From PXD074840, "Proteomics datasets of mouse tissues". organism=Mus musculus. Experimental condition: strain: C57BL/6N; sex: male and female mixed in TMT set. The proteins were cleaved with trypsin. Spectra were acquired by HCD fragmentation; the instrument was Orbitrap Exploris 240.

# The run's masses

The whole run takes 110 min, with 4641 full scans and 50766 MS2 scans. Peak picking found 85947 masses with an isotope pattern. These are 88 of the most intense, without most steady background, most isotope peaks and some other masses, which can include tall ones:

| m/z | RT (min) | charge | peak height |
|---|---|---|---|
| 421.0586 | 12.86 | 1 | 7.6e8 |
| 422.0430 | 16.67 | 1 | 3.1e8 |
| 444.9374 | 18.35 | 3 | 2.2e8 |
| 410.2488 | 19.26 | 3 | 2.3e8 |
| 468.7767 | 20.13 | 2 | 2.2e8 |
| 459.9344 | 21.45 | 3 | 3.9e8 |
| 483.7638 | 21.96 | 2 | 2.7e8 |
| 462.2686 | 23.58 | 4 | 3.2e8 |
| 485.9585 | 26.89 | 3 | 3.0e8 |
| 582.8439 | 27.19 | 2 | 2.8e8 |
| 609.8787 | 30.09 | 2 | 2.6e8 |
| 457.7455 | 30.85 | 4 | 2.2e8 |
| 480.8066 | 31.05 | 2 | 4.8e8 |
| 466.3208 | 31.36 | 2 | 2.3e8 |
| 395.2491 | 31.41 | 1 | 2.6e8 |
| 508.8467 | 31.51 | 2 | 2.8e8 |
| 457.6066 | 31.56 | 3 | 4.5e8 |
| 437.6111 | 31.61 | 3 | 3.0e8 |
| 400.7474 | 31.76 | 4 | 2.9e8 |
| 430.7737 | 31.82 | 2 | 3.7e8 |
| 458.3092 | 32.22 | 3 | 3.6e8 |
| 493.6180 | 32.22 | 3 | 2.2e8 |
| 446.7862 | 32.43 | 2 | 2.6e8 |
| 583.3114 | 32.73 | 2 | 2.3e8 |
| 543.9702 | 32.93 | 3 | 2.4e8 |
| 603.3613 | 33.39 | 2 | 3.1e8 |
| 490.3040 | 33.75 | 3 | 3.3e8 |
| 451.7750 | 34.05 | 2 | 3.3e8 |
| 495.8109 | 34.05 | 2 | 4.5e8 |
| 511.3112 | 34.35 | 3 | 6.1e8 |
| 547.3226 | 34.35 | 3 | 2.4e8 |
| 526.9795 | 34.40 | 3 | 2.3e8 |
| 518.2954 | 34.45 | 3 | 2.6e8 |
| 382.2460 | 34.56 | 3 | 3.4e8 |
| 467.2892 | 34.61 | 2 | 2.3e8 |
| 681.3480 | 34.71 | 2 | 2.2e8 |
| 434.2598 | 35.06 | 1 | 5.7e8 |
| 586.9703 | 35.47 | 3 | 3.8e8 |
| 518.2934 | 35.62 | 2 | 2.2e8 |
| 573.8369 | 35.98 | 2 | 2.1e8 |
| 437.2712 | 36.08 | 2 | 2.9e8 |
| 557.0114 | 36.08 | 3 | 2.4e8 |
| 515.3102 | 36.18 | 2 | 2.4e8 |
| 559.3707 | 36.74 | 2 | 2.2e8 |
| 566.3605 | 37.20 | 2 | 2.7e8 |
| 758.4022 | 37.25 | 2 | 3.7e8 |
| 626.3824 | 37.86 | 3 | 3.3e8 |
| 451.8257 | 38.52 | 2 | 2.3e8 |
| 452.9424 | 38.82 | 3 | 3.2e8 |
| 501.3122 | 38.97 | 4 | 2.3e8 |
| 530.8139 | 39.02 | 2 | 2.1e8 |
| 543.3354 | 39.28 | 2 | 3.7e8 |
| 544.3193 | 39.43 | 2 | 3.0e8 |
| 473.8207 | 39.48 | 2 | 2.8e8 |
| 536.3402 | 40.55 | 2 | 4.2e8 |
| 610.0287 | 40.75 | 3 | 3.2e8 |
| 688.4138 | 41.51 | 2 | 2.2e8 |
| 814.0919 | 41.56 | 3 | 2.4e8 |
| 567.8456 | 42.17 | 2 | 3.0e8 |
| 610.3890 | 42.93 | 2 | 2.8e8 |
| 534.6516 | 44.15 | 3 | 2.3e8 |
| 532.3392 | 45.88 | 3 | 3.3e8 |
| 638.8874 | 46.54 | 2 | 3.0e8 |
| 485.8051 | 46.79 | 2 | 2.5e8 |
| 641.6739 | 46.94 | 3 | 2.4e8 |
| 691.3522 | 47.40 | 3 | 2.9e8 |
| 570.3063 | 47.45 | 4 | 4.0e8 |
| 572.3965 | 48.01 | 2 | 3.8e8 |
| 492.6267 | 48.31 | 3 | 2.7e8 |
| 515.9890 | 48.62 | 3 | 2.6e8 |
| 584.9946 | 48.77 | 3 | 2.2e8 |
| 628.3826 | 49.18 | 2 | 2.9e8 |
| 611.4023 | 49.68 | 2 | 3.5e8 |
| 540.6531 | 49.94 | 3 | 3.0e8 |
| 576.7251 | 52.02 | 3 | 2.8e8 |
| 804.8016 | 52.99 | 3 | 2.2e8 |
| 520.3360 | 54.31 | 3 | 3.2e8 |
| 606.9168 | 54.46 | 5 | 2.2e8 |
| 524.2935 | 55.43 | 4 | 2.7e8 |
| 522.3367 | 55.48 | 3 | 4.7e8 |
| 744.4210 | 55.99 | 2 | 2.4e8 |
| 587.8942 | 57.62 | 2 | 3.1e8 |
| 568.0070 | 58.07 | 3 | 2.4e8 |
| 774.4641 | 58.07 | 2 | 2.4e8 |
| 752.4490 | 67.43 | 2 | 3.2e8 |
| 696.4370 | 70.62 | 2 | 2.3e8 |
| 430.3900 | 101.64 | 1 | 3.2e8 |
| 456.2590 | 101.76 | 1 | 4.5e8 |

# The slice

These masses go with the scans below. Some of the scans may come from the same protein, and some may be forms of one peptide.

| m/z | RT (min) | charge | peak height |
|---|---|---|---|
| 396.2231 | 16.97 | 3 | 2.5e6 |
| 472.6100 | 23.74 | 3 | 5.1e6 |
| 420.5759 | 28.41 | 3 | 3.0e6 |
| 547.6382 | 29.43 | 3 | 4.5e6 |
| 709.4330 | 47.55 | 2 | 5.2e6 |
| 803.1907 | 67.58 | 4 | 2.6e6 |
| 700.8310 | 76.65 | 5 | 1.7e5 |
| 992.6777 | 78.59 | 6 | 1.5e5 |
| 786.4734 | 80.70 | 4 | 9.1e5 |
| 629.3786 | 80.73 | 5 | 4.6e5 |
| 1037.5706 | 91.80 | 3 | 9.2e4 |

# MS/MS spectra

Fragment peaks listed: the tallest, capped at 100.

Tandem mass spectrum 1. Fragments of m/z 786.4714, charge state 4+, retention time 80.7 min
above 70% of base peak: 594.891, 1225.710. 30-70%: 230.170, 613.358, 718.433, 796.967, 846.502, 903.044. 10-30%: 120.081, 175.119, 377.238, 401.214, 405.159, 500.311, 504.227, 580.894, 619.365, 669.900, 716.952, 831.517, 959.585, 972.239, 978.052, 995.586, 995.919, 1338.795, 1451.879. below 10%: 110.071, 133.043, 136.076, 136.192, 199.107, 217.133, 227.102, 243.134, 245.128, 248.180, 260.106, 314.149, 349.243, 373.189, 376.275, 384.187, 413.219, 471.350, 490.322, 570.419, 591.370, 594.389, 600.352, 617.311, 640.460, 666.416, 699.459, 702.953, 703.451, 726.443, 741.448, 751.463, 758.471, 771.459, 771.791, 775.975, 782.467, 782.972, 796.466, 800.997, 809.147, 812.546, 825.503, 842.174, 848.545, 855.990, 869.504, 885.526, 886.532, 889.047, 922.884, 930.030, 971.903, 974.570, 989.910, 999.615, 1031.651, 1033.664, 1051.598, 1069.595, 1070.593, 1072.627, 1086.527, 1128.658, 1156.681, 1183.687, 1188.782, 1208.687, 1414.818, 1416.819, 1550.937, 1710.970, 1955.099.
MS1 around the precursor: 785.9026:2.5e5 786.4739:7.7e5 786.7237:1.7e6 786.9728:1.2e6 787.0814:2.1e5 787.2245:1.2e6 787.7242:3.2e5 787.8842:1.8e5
Interpreted peaks: y1 = 175.119, y3 = 401.214, y4 = 758.471, y5 = 886.532, y6 = 999.615, y6^2 = 500.311, y7 = 1128.658, y8 = 1225.710, y8^2 = 613.358, y9 = 1338.795, y9^2 = 669.900, y10 = 1451.879, y10^2 = 726.443, y11 = 1550.937, y11^2 = 775.975, y12 = 1710.970, y12^2 = 855.990, y14 = 1955.099, y14^2 = 978.052, y15^2 = 1156.681, y15^3 = 771.459, y16^3 = 809.147, y17^3 = 842.174, y19^3 = 922.884, b1 = 377.238, b2 = 490.322, b3 = 619.365, b4 = 718.433, b5 = 831.517, b6 = 1188.782, b6^2 = 594.891, b8^2 = 716.952, b9^2 = 796.967, b10^2 = 846.502, b11^2 = 903.044, b12^2 = 959.585, b14^2 = 1072.627, y3-17 = 384.187, y4-17 = 741.448, y5-17 = 869.504, y8-17 = 1208.687, a1 = 349.243, a3 = 591.370, internal PE-28 = 199.107, internal PF-28 = 217.133, internal PE = 227.102, internal LE = 243.134, internal PF = 245.128, internal C(cam)V = 260.106, internal C(cam)VI = 373.189, internal PFC(cam) = 405.159, internal IK(tmt) = 471.350, internal PFC(cam)V = 504.227, internal VIK(tmt) = 570.419, internal PFC(cam)VI = 617.311, internal EVIK(tmt) = 699.459, internal PEIQK(tmt) = 825.503, immonium F = 120.081, immonium C(cam) = 133.043, whole tag = 230.170, y15^3 isotope = 771.791
Ranked matches:
- (tmt)-FLEVIK(tmt)PFC(cam)VILPEIQK(tmt)PER (0.99)

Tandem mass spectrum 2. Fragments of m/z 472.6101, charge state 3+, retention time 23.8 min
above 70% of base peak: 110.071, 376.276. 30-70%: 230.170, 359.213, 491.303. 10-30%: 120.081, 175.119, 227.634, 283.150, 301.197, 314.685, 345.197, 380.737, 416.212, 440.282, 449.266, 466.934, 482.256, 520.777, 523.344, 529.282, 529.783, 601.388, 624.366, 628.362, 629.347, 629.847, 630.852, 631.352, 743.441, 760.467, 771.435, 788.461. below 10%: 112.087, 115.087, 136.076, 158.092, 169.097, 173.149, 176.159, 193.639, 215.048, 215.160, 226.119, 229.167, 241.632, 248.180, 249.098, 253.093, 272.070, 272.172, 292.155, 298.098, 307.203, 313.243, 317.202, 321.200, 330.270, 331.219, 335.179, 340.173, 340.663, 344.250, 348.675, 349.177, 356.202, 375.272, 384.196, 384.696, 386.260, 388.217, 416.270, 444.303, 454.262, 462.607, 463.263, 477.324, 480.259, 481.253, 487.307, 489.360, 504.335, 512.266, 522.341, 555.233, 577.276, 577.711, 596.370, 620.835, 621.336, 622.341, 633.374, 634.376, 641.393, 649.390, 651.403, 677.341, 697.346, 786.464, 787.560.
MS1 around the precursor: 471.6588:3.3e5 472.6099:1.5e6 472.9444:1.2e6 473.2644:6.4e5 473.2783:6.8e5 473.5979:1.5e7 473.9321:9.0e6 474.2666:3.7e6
Interpreted peaks: y1 = 376.276, y2 = 491.303, y3 = 628.362, y3^2 = 314.685, y4^2 = 388.217, y6^2 = 480.259, b1^2 = 193.639, b4 = 641.393, b4^2 = 321.200, b5 = 788.461, b6^2 = 463.263, b7^2 = 520.777, b2-17 = 440.282, b4-17 = 624.366, b5-17 = 771.435, b6-18^2 = 454.262, b7-17^2 = 512.266, a5 = 760.467, prec-17^3 = 466.934, immonium H = 110.071, immonium R-17 = 112.087, immonium F = 120.081, whole tag = 230.170
Ranked matches:
- (tmt)-RAPSFHDK(tmt) (0.99)

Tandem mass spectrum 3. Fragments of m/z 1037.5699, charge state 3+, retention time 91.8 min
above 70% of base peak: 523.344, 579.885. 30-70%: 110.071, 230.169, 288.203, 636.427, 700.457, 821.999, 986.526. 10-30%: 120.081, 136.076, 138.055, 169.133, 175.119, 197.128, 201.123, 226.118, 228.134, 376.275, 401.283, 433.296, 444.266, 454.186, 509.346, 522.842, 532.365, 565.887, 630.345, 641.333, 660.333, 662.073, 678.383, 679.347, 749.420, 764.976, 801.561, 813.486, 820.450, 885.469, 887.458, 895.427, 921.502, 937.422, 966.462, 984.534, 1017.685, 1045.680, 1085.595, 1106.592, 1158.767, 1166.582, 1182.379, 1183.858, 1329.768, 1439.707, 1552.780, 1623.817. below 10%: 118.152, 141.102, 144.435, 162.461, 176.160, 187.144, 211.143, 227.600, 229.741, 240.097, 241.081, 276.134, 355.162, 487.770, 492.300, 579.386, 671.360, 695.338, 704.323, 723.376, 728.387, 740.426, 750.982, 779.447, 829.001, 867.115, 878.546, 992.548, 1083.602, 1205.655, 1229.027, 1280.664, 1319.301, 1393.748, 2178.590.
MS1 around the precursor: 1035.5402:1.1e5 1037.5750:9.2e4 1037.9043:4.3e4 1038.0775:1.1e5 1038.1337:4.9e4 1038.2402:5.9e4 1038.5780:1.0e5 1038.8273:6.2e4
Interpreted peaks: y1 = 376.275, y2 = 433.296, y3 = 532.365, y10 = 1329.768, b2 = 492.300, b3 = 678.383, b4 = 749.420, b5 = 820.450, b6 = 921.502, b7 = 992.548, b9 = 1106.592, b10 = 1205.655, immonium F = 120.081, immonium Y = 136.076, whole tag = 230.169
Ranked matches:
- (tmt)-YVWAATAGGVFQSITPVEIDMIVGK(tmt) (0.90)

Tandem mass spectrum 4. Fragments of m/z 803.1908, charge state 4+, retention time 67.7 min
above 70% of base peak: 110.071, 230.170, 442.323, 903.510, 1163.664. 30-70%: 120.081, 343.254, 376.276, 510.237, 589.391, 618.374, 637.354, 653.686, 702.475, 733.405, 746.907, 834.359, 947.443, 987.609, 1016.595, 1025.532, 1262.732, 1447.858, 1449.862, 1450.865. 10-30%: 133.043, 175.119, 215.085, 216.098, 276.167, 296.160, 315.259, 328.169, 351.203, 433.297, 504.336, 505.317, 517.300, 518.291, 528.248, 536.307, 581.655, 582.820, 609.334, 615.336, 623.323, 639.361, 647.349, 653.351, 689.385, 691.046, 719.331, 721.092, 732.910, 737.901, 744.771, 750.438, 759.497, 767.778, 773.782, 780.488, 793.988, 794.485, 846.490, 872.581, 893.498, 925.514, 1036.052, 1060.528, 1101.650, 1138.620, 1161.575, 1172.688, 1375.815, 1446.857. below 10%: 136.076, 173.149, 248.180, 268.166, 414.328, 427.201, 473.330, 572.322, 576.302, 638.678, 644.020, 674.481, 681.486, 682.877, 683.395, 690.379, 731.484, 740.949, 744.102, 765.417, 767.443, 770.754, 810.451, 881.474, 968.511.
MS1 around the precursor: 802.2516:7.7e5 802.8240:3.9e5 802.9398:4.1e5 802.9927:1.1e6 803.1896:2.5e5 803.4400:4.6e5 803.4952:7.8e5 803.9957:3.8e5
Interpreted peaks: y1 = 376.276, y2 = 536.307, y3 = 637.354, y4 = 750.438, y5 = 881.474, y6 = 968.511, y7 = 1025.532, y8 = 1138.620, b5^2 = 517.300, b6^2 = 582.820, b7^2 = 639.361, b8^2 = 682.877, b9^2 = 746.907, b11^3 = 581.655, b12^3 = 615.336, b13^3 = 653.351, b14^3 = 691.046, y4-17 = 733.405, b9-18^2 = 737.901, immonium H = 110.071, immonium C(cam) = 133.043, whole tag = 230.170, b13^3 isotope = 653.686
Ranked matches:
- (tmt)-TK(tmt)TEDMISQLHTNLLGSMLTC(cam)K(tmt) as its M+1 isotope (0.99)

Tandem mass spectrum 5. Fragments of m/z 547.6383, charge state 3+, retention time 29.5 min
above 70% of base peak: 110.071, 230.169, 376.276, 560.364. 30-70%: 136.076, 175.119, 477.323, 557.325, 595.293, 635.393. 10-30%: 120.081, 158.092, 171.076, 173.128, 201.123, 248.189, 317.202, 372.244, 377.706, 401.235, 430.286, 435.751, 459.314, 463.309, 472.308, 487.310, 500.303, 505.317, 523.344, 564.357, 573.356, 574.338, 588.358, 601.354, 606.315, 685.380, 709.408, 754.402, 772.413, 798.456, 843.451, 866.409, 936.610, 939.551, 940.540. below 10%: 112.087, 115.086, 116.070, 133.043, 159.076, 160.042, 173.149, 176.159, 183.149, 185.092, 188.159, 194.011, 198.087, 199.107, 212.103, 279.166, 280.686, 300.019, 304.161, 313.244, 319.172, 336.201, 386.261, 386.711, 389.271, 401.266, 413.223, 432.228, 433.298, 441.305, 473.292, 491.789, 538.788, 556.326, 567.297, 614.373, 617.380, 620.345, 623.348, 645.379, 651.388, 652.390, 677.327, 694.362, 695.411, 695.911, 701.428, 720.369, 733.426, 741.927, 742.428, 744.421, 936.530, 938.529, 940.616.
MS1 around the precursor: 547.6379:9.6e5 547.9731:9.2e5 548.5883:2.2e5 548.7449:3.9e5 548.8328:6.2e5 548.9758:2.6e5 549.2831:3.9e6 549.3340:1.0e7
Interpreted peaks: y1 = 376.276, y2 = 477.323, y4 = 635.393, y5 = 798.456, b2 = 401.235, b3 = 500.303, b4 = 557.325, b5 = 685.380, b6 = 772.413, b7 = 843.451, y2-18 = 459.314, y4-18 = 617.380, b6-18 = 754.402, a3 = 472.308, a6 = 744.421, immonium Y = 136.076, whole tag = 230.169
Ranked matches:
- (tmt)-GNVGQSAYSATK(tmt) (0.99)

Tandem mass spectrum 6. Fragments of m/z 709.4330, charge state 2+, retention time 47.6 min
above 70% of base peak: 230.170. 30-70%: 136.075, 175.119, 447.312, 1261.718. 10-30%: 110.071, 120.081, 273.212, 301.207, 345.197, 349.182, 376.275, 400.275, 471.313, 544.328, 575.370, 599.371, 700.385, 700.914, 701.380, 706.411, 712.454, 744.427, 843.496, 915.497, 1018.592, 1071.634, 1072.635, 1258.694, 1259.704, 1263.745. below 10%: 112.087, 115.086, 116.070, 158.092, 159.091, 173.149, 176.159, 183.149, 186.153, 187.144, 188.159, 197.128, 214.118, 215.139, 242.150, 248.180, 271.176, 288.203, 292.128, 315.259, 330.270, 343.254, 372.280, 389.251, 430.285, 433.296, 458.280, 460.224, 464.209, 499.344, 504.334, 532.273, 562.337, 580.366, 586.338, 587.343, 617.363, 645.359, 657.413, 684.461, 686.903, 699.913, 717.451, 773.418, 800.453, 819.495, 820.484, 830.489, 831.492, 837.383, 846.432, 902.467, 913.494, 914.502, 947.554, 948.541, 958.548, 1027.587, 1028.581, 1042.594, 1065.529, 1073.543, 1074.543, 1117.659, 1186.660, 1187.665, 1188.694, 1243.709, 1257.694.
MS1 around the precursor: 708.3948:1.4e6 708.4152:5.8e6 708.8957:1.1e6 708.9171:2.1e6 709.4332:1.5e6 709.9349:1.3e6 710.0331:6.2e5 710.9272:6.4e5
Interpreted peaks: y1 = 376.275, y2 = 504.334, y3 = 575.370, y4 = 706.411, y5 = 819.495, y6 = 947.554, y7 = 1018.592, y8 = 1117.659, b1 = 301.207, b2 = 400.275, b3 = 471.313, b4 = 599.371, b5 = 712.454, b6 = 843.496, b8 = 1042.594, y4-17^2 = 345.197, a1 = 273.212, a2 = 372.280, a5 = 684.461, prec-17^2 = 700.914, whole tag = 230.170
Ranked matches:
- (tmt)-AVAQLMAQK(tmt) (0.99)
Looks chimeric with: (tmt)-DLQNVNITLR, 2+, precursor 707.91. Ions: y1 = 175.119, y2 = 288.203, y3 = 389.251, b2 = 458.280, b3 = 586.338, b4 = 700.385, b6 = 913.494

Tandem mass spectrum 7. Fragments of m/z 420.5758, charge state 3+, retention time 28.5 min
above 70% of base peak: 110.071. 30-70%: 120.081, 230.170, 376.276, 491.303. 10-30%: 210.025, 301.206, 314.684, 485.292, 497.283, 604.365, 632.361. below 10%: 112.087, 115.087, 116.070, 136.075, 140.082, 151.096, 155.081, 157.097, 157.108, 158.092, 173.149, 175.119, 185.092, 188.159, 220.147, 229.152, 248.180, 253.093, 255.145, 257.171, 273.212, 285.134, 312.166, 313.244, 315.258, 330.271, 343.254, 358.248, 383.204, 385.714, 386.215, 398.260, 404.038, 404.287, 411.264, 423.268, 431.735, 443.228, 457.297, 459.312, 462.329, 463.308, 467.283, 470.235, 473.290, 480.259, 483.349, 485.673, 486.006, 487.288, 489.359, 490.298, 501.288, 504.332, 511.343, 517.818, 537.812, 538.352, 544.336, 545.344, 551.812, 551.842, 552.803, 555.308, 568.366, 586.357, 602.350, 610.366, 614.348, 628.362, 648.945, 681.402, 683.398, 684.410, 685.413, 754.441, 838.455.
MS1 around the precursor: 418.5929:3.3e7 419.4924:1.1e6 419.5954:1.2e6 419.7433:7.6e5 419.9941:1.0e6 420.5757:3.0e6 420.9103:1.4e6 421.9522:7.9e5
Relative to scan 2, this peptide measures about 156.10 Da lighter. The peaks in common include scan 2's y1, y2, y3, y3^2 and y6^2. Moved by the same mass: scan 2's b4 to 485.292 (b3 here), b5 to 632.361 (b4 here).
Interpreted peaks: y1 = 376.276, y2 = 491.303, y3 = 628.362, y3^2 = 314.684, y5^2 = 431.735, y6^2 = 480.259, b1 = 301.206, b2 = 398.260, b3 = 485.292, b4 = 632.361, y2-18 = 473.290, b3-18 = 467.283, b4-18 = 614.348, a1 = 273.212, a3 = 457.297, a4 = 604.365, internal PS-28 = 157.097, internal PS = 185.092, internal HD = 253.093, internal FH = 285.134, immonium H = 110.071, immonium F = 120.081, whole tag = 230.170
Ranked matches:
- (tmt)-APSFHDK(tmt) (0.99)

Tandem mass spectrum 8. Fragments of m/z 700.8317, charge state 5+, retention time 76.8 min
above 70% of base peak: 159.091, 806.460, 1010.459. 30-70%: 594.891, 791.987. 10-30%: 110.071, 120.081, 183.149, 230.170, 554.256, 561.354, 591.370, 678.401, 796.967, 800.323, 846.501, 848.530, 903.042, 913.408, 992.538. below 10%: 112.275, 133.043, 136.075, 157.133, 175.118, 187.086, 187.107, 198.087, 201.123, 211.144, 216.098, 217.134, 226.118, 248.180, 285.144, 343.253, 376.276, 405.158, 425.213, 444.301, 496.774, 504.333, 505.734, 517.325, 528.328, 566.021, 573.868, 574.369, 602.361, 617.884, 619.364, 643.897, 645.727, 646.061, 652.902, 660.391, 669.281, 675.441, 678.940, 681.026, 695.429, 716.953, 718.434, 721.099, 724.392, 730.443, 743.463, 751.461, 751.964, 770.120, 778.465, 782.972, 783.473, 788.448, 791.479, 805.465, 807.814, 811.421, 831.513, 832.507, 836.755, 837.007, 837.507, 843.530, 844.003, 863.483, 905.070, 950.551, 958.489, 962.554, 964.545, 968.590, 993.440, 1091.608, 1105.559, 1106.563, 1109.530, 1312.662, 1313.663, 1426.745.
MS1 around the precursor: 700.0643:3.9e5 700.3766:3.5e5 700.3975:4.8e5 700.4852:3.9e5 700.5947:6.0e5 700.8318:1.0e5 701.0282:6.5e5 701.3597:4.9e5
Relative to scan 1, the neutral mass is about 357.27 Da heavier. The peaks in common include scan 1's b3, b4, b5, b6^2, b8^2, b9^2, b10^2 and b11^2. Moved by the same mass, divided by the ion's charge: that scan's y6^2 to 678.940 (y7^2 here), y8^2 to 791.987 (y9^2 here), y9^2 to 848.530 (y10^2 here), y10^2 to 905.070 (y11^2 here).
Interpreted peaks: y1 = 376.276, y7^2 = 678.940, y8^2 = 743.463, y9^2 = 791.987, y9^3 = 528.328, y10^2 = 848.530, y10^3 = 566.021, y11^2 = 905.070, b3 = 619.364, b4 = 718.434, b5 = 831.513, b6^2 = 594.891, b8^2 = 716.953, b9^2 = 796.967, b10^2 = 846.501, b11^2 = 903.042, y9-17^2 = 783.473, b9-17^2 = 788.448, a3 = 591.370, internal PFC(cam) = 405.158, immonium F = 120.081, immonium C(cam) = 133.043, whole tag = 230.170
Ranked matches:
- (tmt)-FLEVIK(tmt)PFC(cam)VILPEIQK(tmt)PERK(tmt) (0.98)
Looks chimeric with: (tmt)-ITFSQWVPLMDESYR, 3+, precursor 701.03. Ions: y1 = 175.118, y3 = 425.213, b2 = 444.301, y4 = 554.256, y5 = 669.281, b4 = 678.401, y6 = 800.323, b5 = 806.460, y7 = 913.408, b6 = 992.538, y8 = 1010.459, b7 = 1091.608, y9 = 1109.530

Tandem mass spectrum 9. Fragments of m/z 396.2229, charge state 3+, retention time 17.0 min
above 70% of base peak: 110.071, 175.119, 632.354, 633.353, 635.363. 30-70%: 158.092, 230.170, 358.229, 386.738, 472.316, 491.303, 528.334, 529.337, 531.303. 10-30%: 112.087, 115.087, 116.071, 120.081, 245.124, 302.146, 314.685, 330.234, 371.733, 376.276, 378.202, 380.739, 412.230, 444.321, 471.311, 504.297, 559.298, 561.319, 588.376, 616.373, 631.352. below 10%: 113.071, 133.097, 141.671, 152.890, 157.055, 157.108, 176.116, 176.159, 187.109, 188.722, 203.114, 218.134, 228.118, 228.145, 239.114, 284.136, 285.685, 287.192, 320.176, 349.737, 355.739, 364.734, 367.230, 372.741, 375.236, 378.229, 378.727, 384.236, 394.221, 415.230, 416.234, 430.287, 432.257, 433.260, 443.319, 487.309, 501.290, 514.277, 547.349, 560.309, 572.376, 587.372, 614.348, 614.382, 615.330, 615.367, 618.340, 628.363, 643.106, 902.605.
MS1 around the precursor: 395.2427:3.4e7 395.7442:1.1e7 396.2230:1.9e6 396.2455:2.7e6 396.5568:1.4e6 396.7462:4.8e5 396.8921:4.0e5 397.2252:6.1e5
Compared with scan 2, the neutral mass is about 229.16 Da lighter. Shared peaks include that scan's y1, y2, y3 and y3^2. Moved by the same mass: scan 2's b4 to 412.230, b5 to 559.298.
Interpreted peaks: y1 = 376.276, y2 = 491.303, y3 = 628.363, y3^2 = 314.685, b2 = 228.145, b4 = 412.230, b5 = 559.298, b4-18 = 394.221, a4 = 384.236, a5 = 531.303, immonium H = 110.071, immonium R-17 = 112.087, immonium F = 120.081, whole tag = 230.170
Ranked matches:
- RAPSFHDK(tmt) (0.65)

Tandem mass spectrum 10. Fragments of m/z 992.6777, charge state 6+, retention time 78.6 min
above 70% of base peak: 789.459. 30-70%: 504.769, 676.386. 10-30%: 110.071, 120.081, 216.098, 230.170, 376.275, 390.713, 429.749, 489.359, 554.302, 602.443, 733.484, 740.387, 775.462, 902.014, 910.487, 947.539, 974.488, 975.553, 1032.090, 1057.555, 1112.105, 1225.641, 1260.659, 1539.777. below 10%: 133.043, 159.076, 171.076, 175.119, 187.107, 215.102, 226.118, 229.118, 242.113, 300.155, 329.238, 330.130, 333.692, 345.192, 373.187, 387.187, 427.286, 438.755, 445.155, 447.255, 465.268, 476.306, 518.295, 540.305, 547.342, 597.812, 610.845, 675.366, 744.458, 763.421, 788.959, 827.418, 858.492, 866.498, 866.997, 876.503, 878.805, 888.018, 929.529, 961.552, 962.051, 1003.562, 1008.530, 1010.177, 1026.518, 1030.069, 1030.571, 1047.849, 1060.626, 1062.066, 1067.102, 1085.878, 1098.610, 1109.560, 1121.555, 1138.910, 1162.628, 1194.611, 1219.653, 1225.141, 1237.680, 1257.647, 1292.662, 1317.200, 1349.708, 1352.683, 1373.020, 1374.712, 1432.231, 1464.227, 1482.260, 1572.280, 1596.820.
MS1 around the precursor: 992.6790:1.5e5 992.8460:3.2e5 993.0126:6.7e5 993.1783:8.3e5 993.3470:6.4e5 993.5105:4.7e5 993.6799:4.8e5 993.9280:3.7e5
Interpreted peaks: no assignments
Ranked matches: unidentified

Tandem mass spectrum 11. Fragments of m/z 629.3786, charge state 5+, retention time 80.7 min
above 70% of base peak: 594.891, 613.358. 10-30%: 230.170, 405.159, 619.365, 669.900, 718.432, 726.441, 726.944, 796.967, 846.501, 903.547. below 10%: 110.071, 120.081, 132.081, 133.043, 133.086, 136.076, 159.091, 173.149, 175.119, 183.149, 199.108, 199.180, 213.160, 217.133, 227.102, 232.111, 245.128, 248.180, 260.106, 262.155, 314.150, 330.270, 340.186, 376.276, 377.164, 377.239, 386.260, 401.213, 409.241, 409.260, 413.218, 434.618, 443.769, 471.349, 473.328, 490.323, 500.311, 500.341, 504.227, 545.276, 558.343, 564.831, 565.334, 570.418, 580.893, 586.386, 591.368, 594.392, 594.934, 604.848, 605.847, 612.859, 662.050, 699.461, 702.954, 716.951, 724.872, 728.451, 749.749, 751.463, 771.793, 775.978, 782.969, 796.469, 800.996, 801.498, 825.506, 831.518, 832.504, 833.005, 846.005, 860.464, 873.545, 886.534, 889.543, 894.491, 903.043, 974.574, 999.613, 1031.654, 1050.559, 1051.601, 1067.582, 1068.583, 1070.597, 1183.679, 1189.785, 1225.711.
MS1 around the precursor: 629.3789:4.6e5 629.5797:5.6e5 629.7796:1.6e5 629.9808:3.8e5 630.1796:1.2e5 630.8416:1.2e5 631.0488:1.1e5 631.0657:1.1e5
The same neutral mass as scan 1, at another charge and at about the same time. Shared peaks include scan 1's y5, y6, y6^2, y8, y8^2, y9^2, y10^2 and y11^2.
Interpreted peaks: y1 = 175.119, y3 = 401.213, y5 = 886.534, y5^2 = 443.769, y6 = 999.613, y6^2 = 500.311, y7^2 = 564.831, y8 = 1225.711, y8^2 = 613.358, y8^3 = 409.241, y9^2 = 669.900, y10^2 = 726.441, y11^2 = 775.978, b1 = 377.239, b2 = 490.323, b3 = 619.365, b4 = 718.432, b5 = 831.518, b6^2 = 594.891, b8^2 = 716.951, b9^2 = 796.967, b10^2 = 846.501, b11^2 = 903.043, y8-17^2 = 604.848, a3 = 591.368, internal PE-28 = 199.108, internal VI = 213.160, internal PF-28 = 217.133, internal PE = 227.102, internal C(cam)V-28 = 232.111, internal PF = 245.128, internal C(cam)V = 260.106, internal LPE = 340.186, internal PFC(cam) = 405.159, internal IK(tmt) = 471.349, internal PFC(cam)V = 504.227, internal VIK(tmt) = 570.418, internal EVIK(tmt) = 699.461, internal EIQK(tmt) = 728.451, internal PEIQK(tmt) = 825.506, immonium F = 120.081, immonium C(cam) = 133.043, whole tag = 230.170, y10^2 isotope = 726.944, b11^2 isotope = 903.547
Ranked matches:
- (tmt)-FLEVIK(tmt)PFC(cam)VILPEIQK(tmt)PER (0.99)

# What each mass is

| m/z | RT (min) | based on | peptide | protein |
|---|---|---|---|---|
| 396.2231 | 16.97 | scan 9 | RAPSFHDK(tmt) (uncertain) | Cox7b, if the peptide is right |
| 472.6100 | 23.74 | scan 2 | (tmt)-RAPSFHDK(tmt) | Cox7b |
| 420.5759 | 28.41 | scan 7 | (tmt)-APSFHDK(tmt) | Cox7b |
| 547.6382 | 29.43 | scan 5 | (tmt)-GNVGQSAYSATK(tmt) | Cbr4 |
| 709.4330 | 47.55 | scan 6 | (tmt)-AVAQLMAQK(tmt) | Cbr4 |
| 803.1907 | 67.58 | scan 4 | (tmt)-TK(tmt)TEDMISQLHTNLLGSMLTC(cam)K(tmt) as its M+1 isotope | Cbr4 |
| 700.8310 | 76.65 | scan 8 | (tmt)-FLEVIK(tmt)PFC(cam)VILPEIQK(tmt)PERK(tmt) | Sec61a1 |
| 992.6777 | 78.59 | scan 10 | unknown | - |
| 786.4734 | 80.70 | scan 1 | (tmt)-FLEVIK(tmt)PFC(cam)VILPEIQK(tmt)PER | Sec61a1 |
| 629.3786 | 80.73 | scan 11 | (tmt)-FLEVIK(tmt)PFC(cam)VILPEIQK(tmt)PER | Sec61a1 |
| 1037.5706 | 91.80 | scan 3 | (tmt)-YVWAATAGGVFQSITPVEIDMIVGK(tmt) | Pfn2 |

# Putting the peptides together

- Scans 1, 8 and 11: 2 peptides of Protein transport protein Sec61 subunit alpha isoform 1 (Sec61a1, P61620). These scans cover residues 5-25 of its 476 residues.
- Scans 2 and 7: 2 peptides of Cytochrome c oxidase subunit 7B, mitochondrial (Cox7b, P56393). These scans cover residues 29-36 of its 80 residues. Scan 9 may belong here too.
- Scans 4, 5 and 6: 3 peptides of 3-oxoacyl-[acyl-carrier-protein] reductase (Cbr4, Q91VT4). These scans cover residues 17-25, 95-116 and 140-151 of its 236 residues.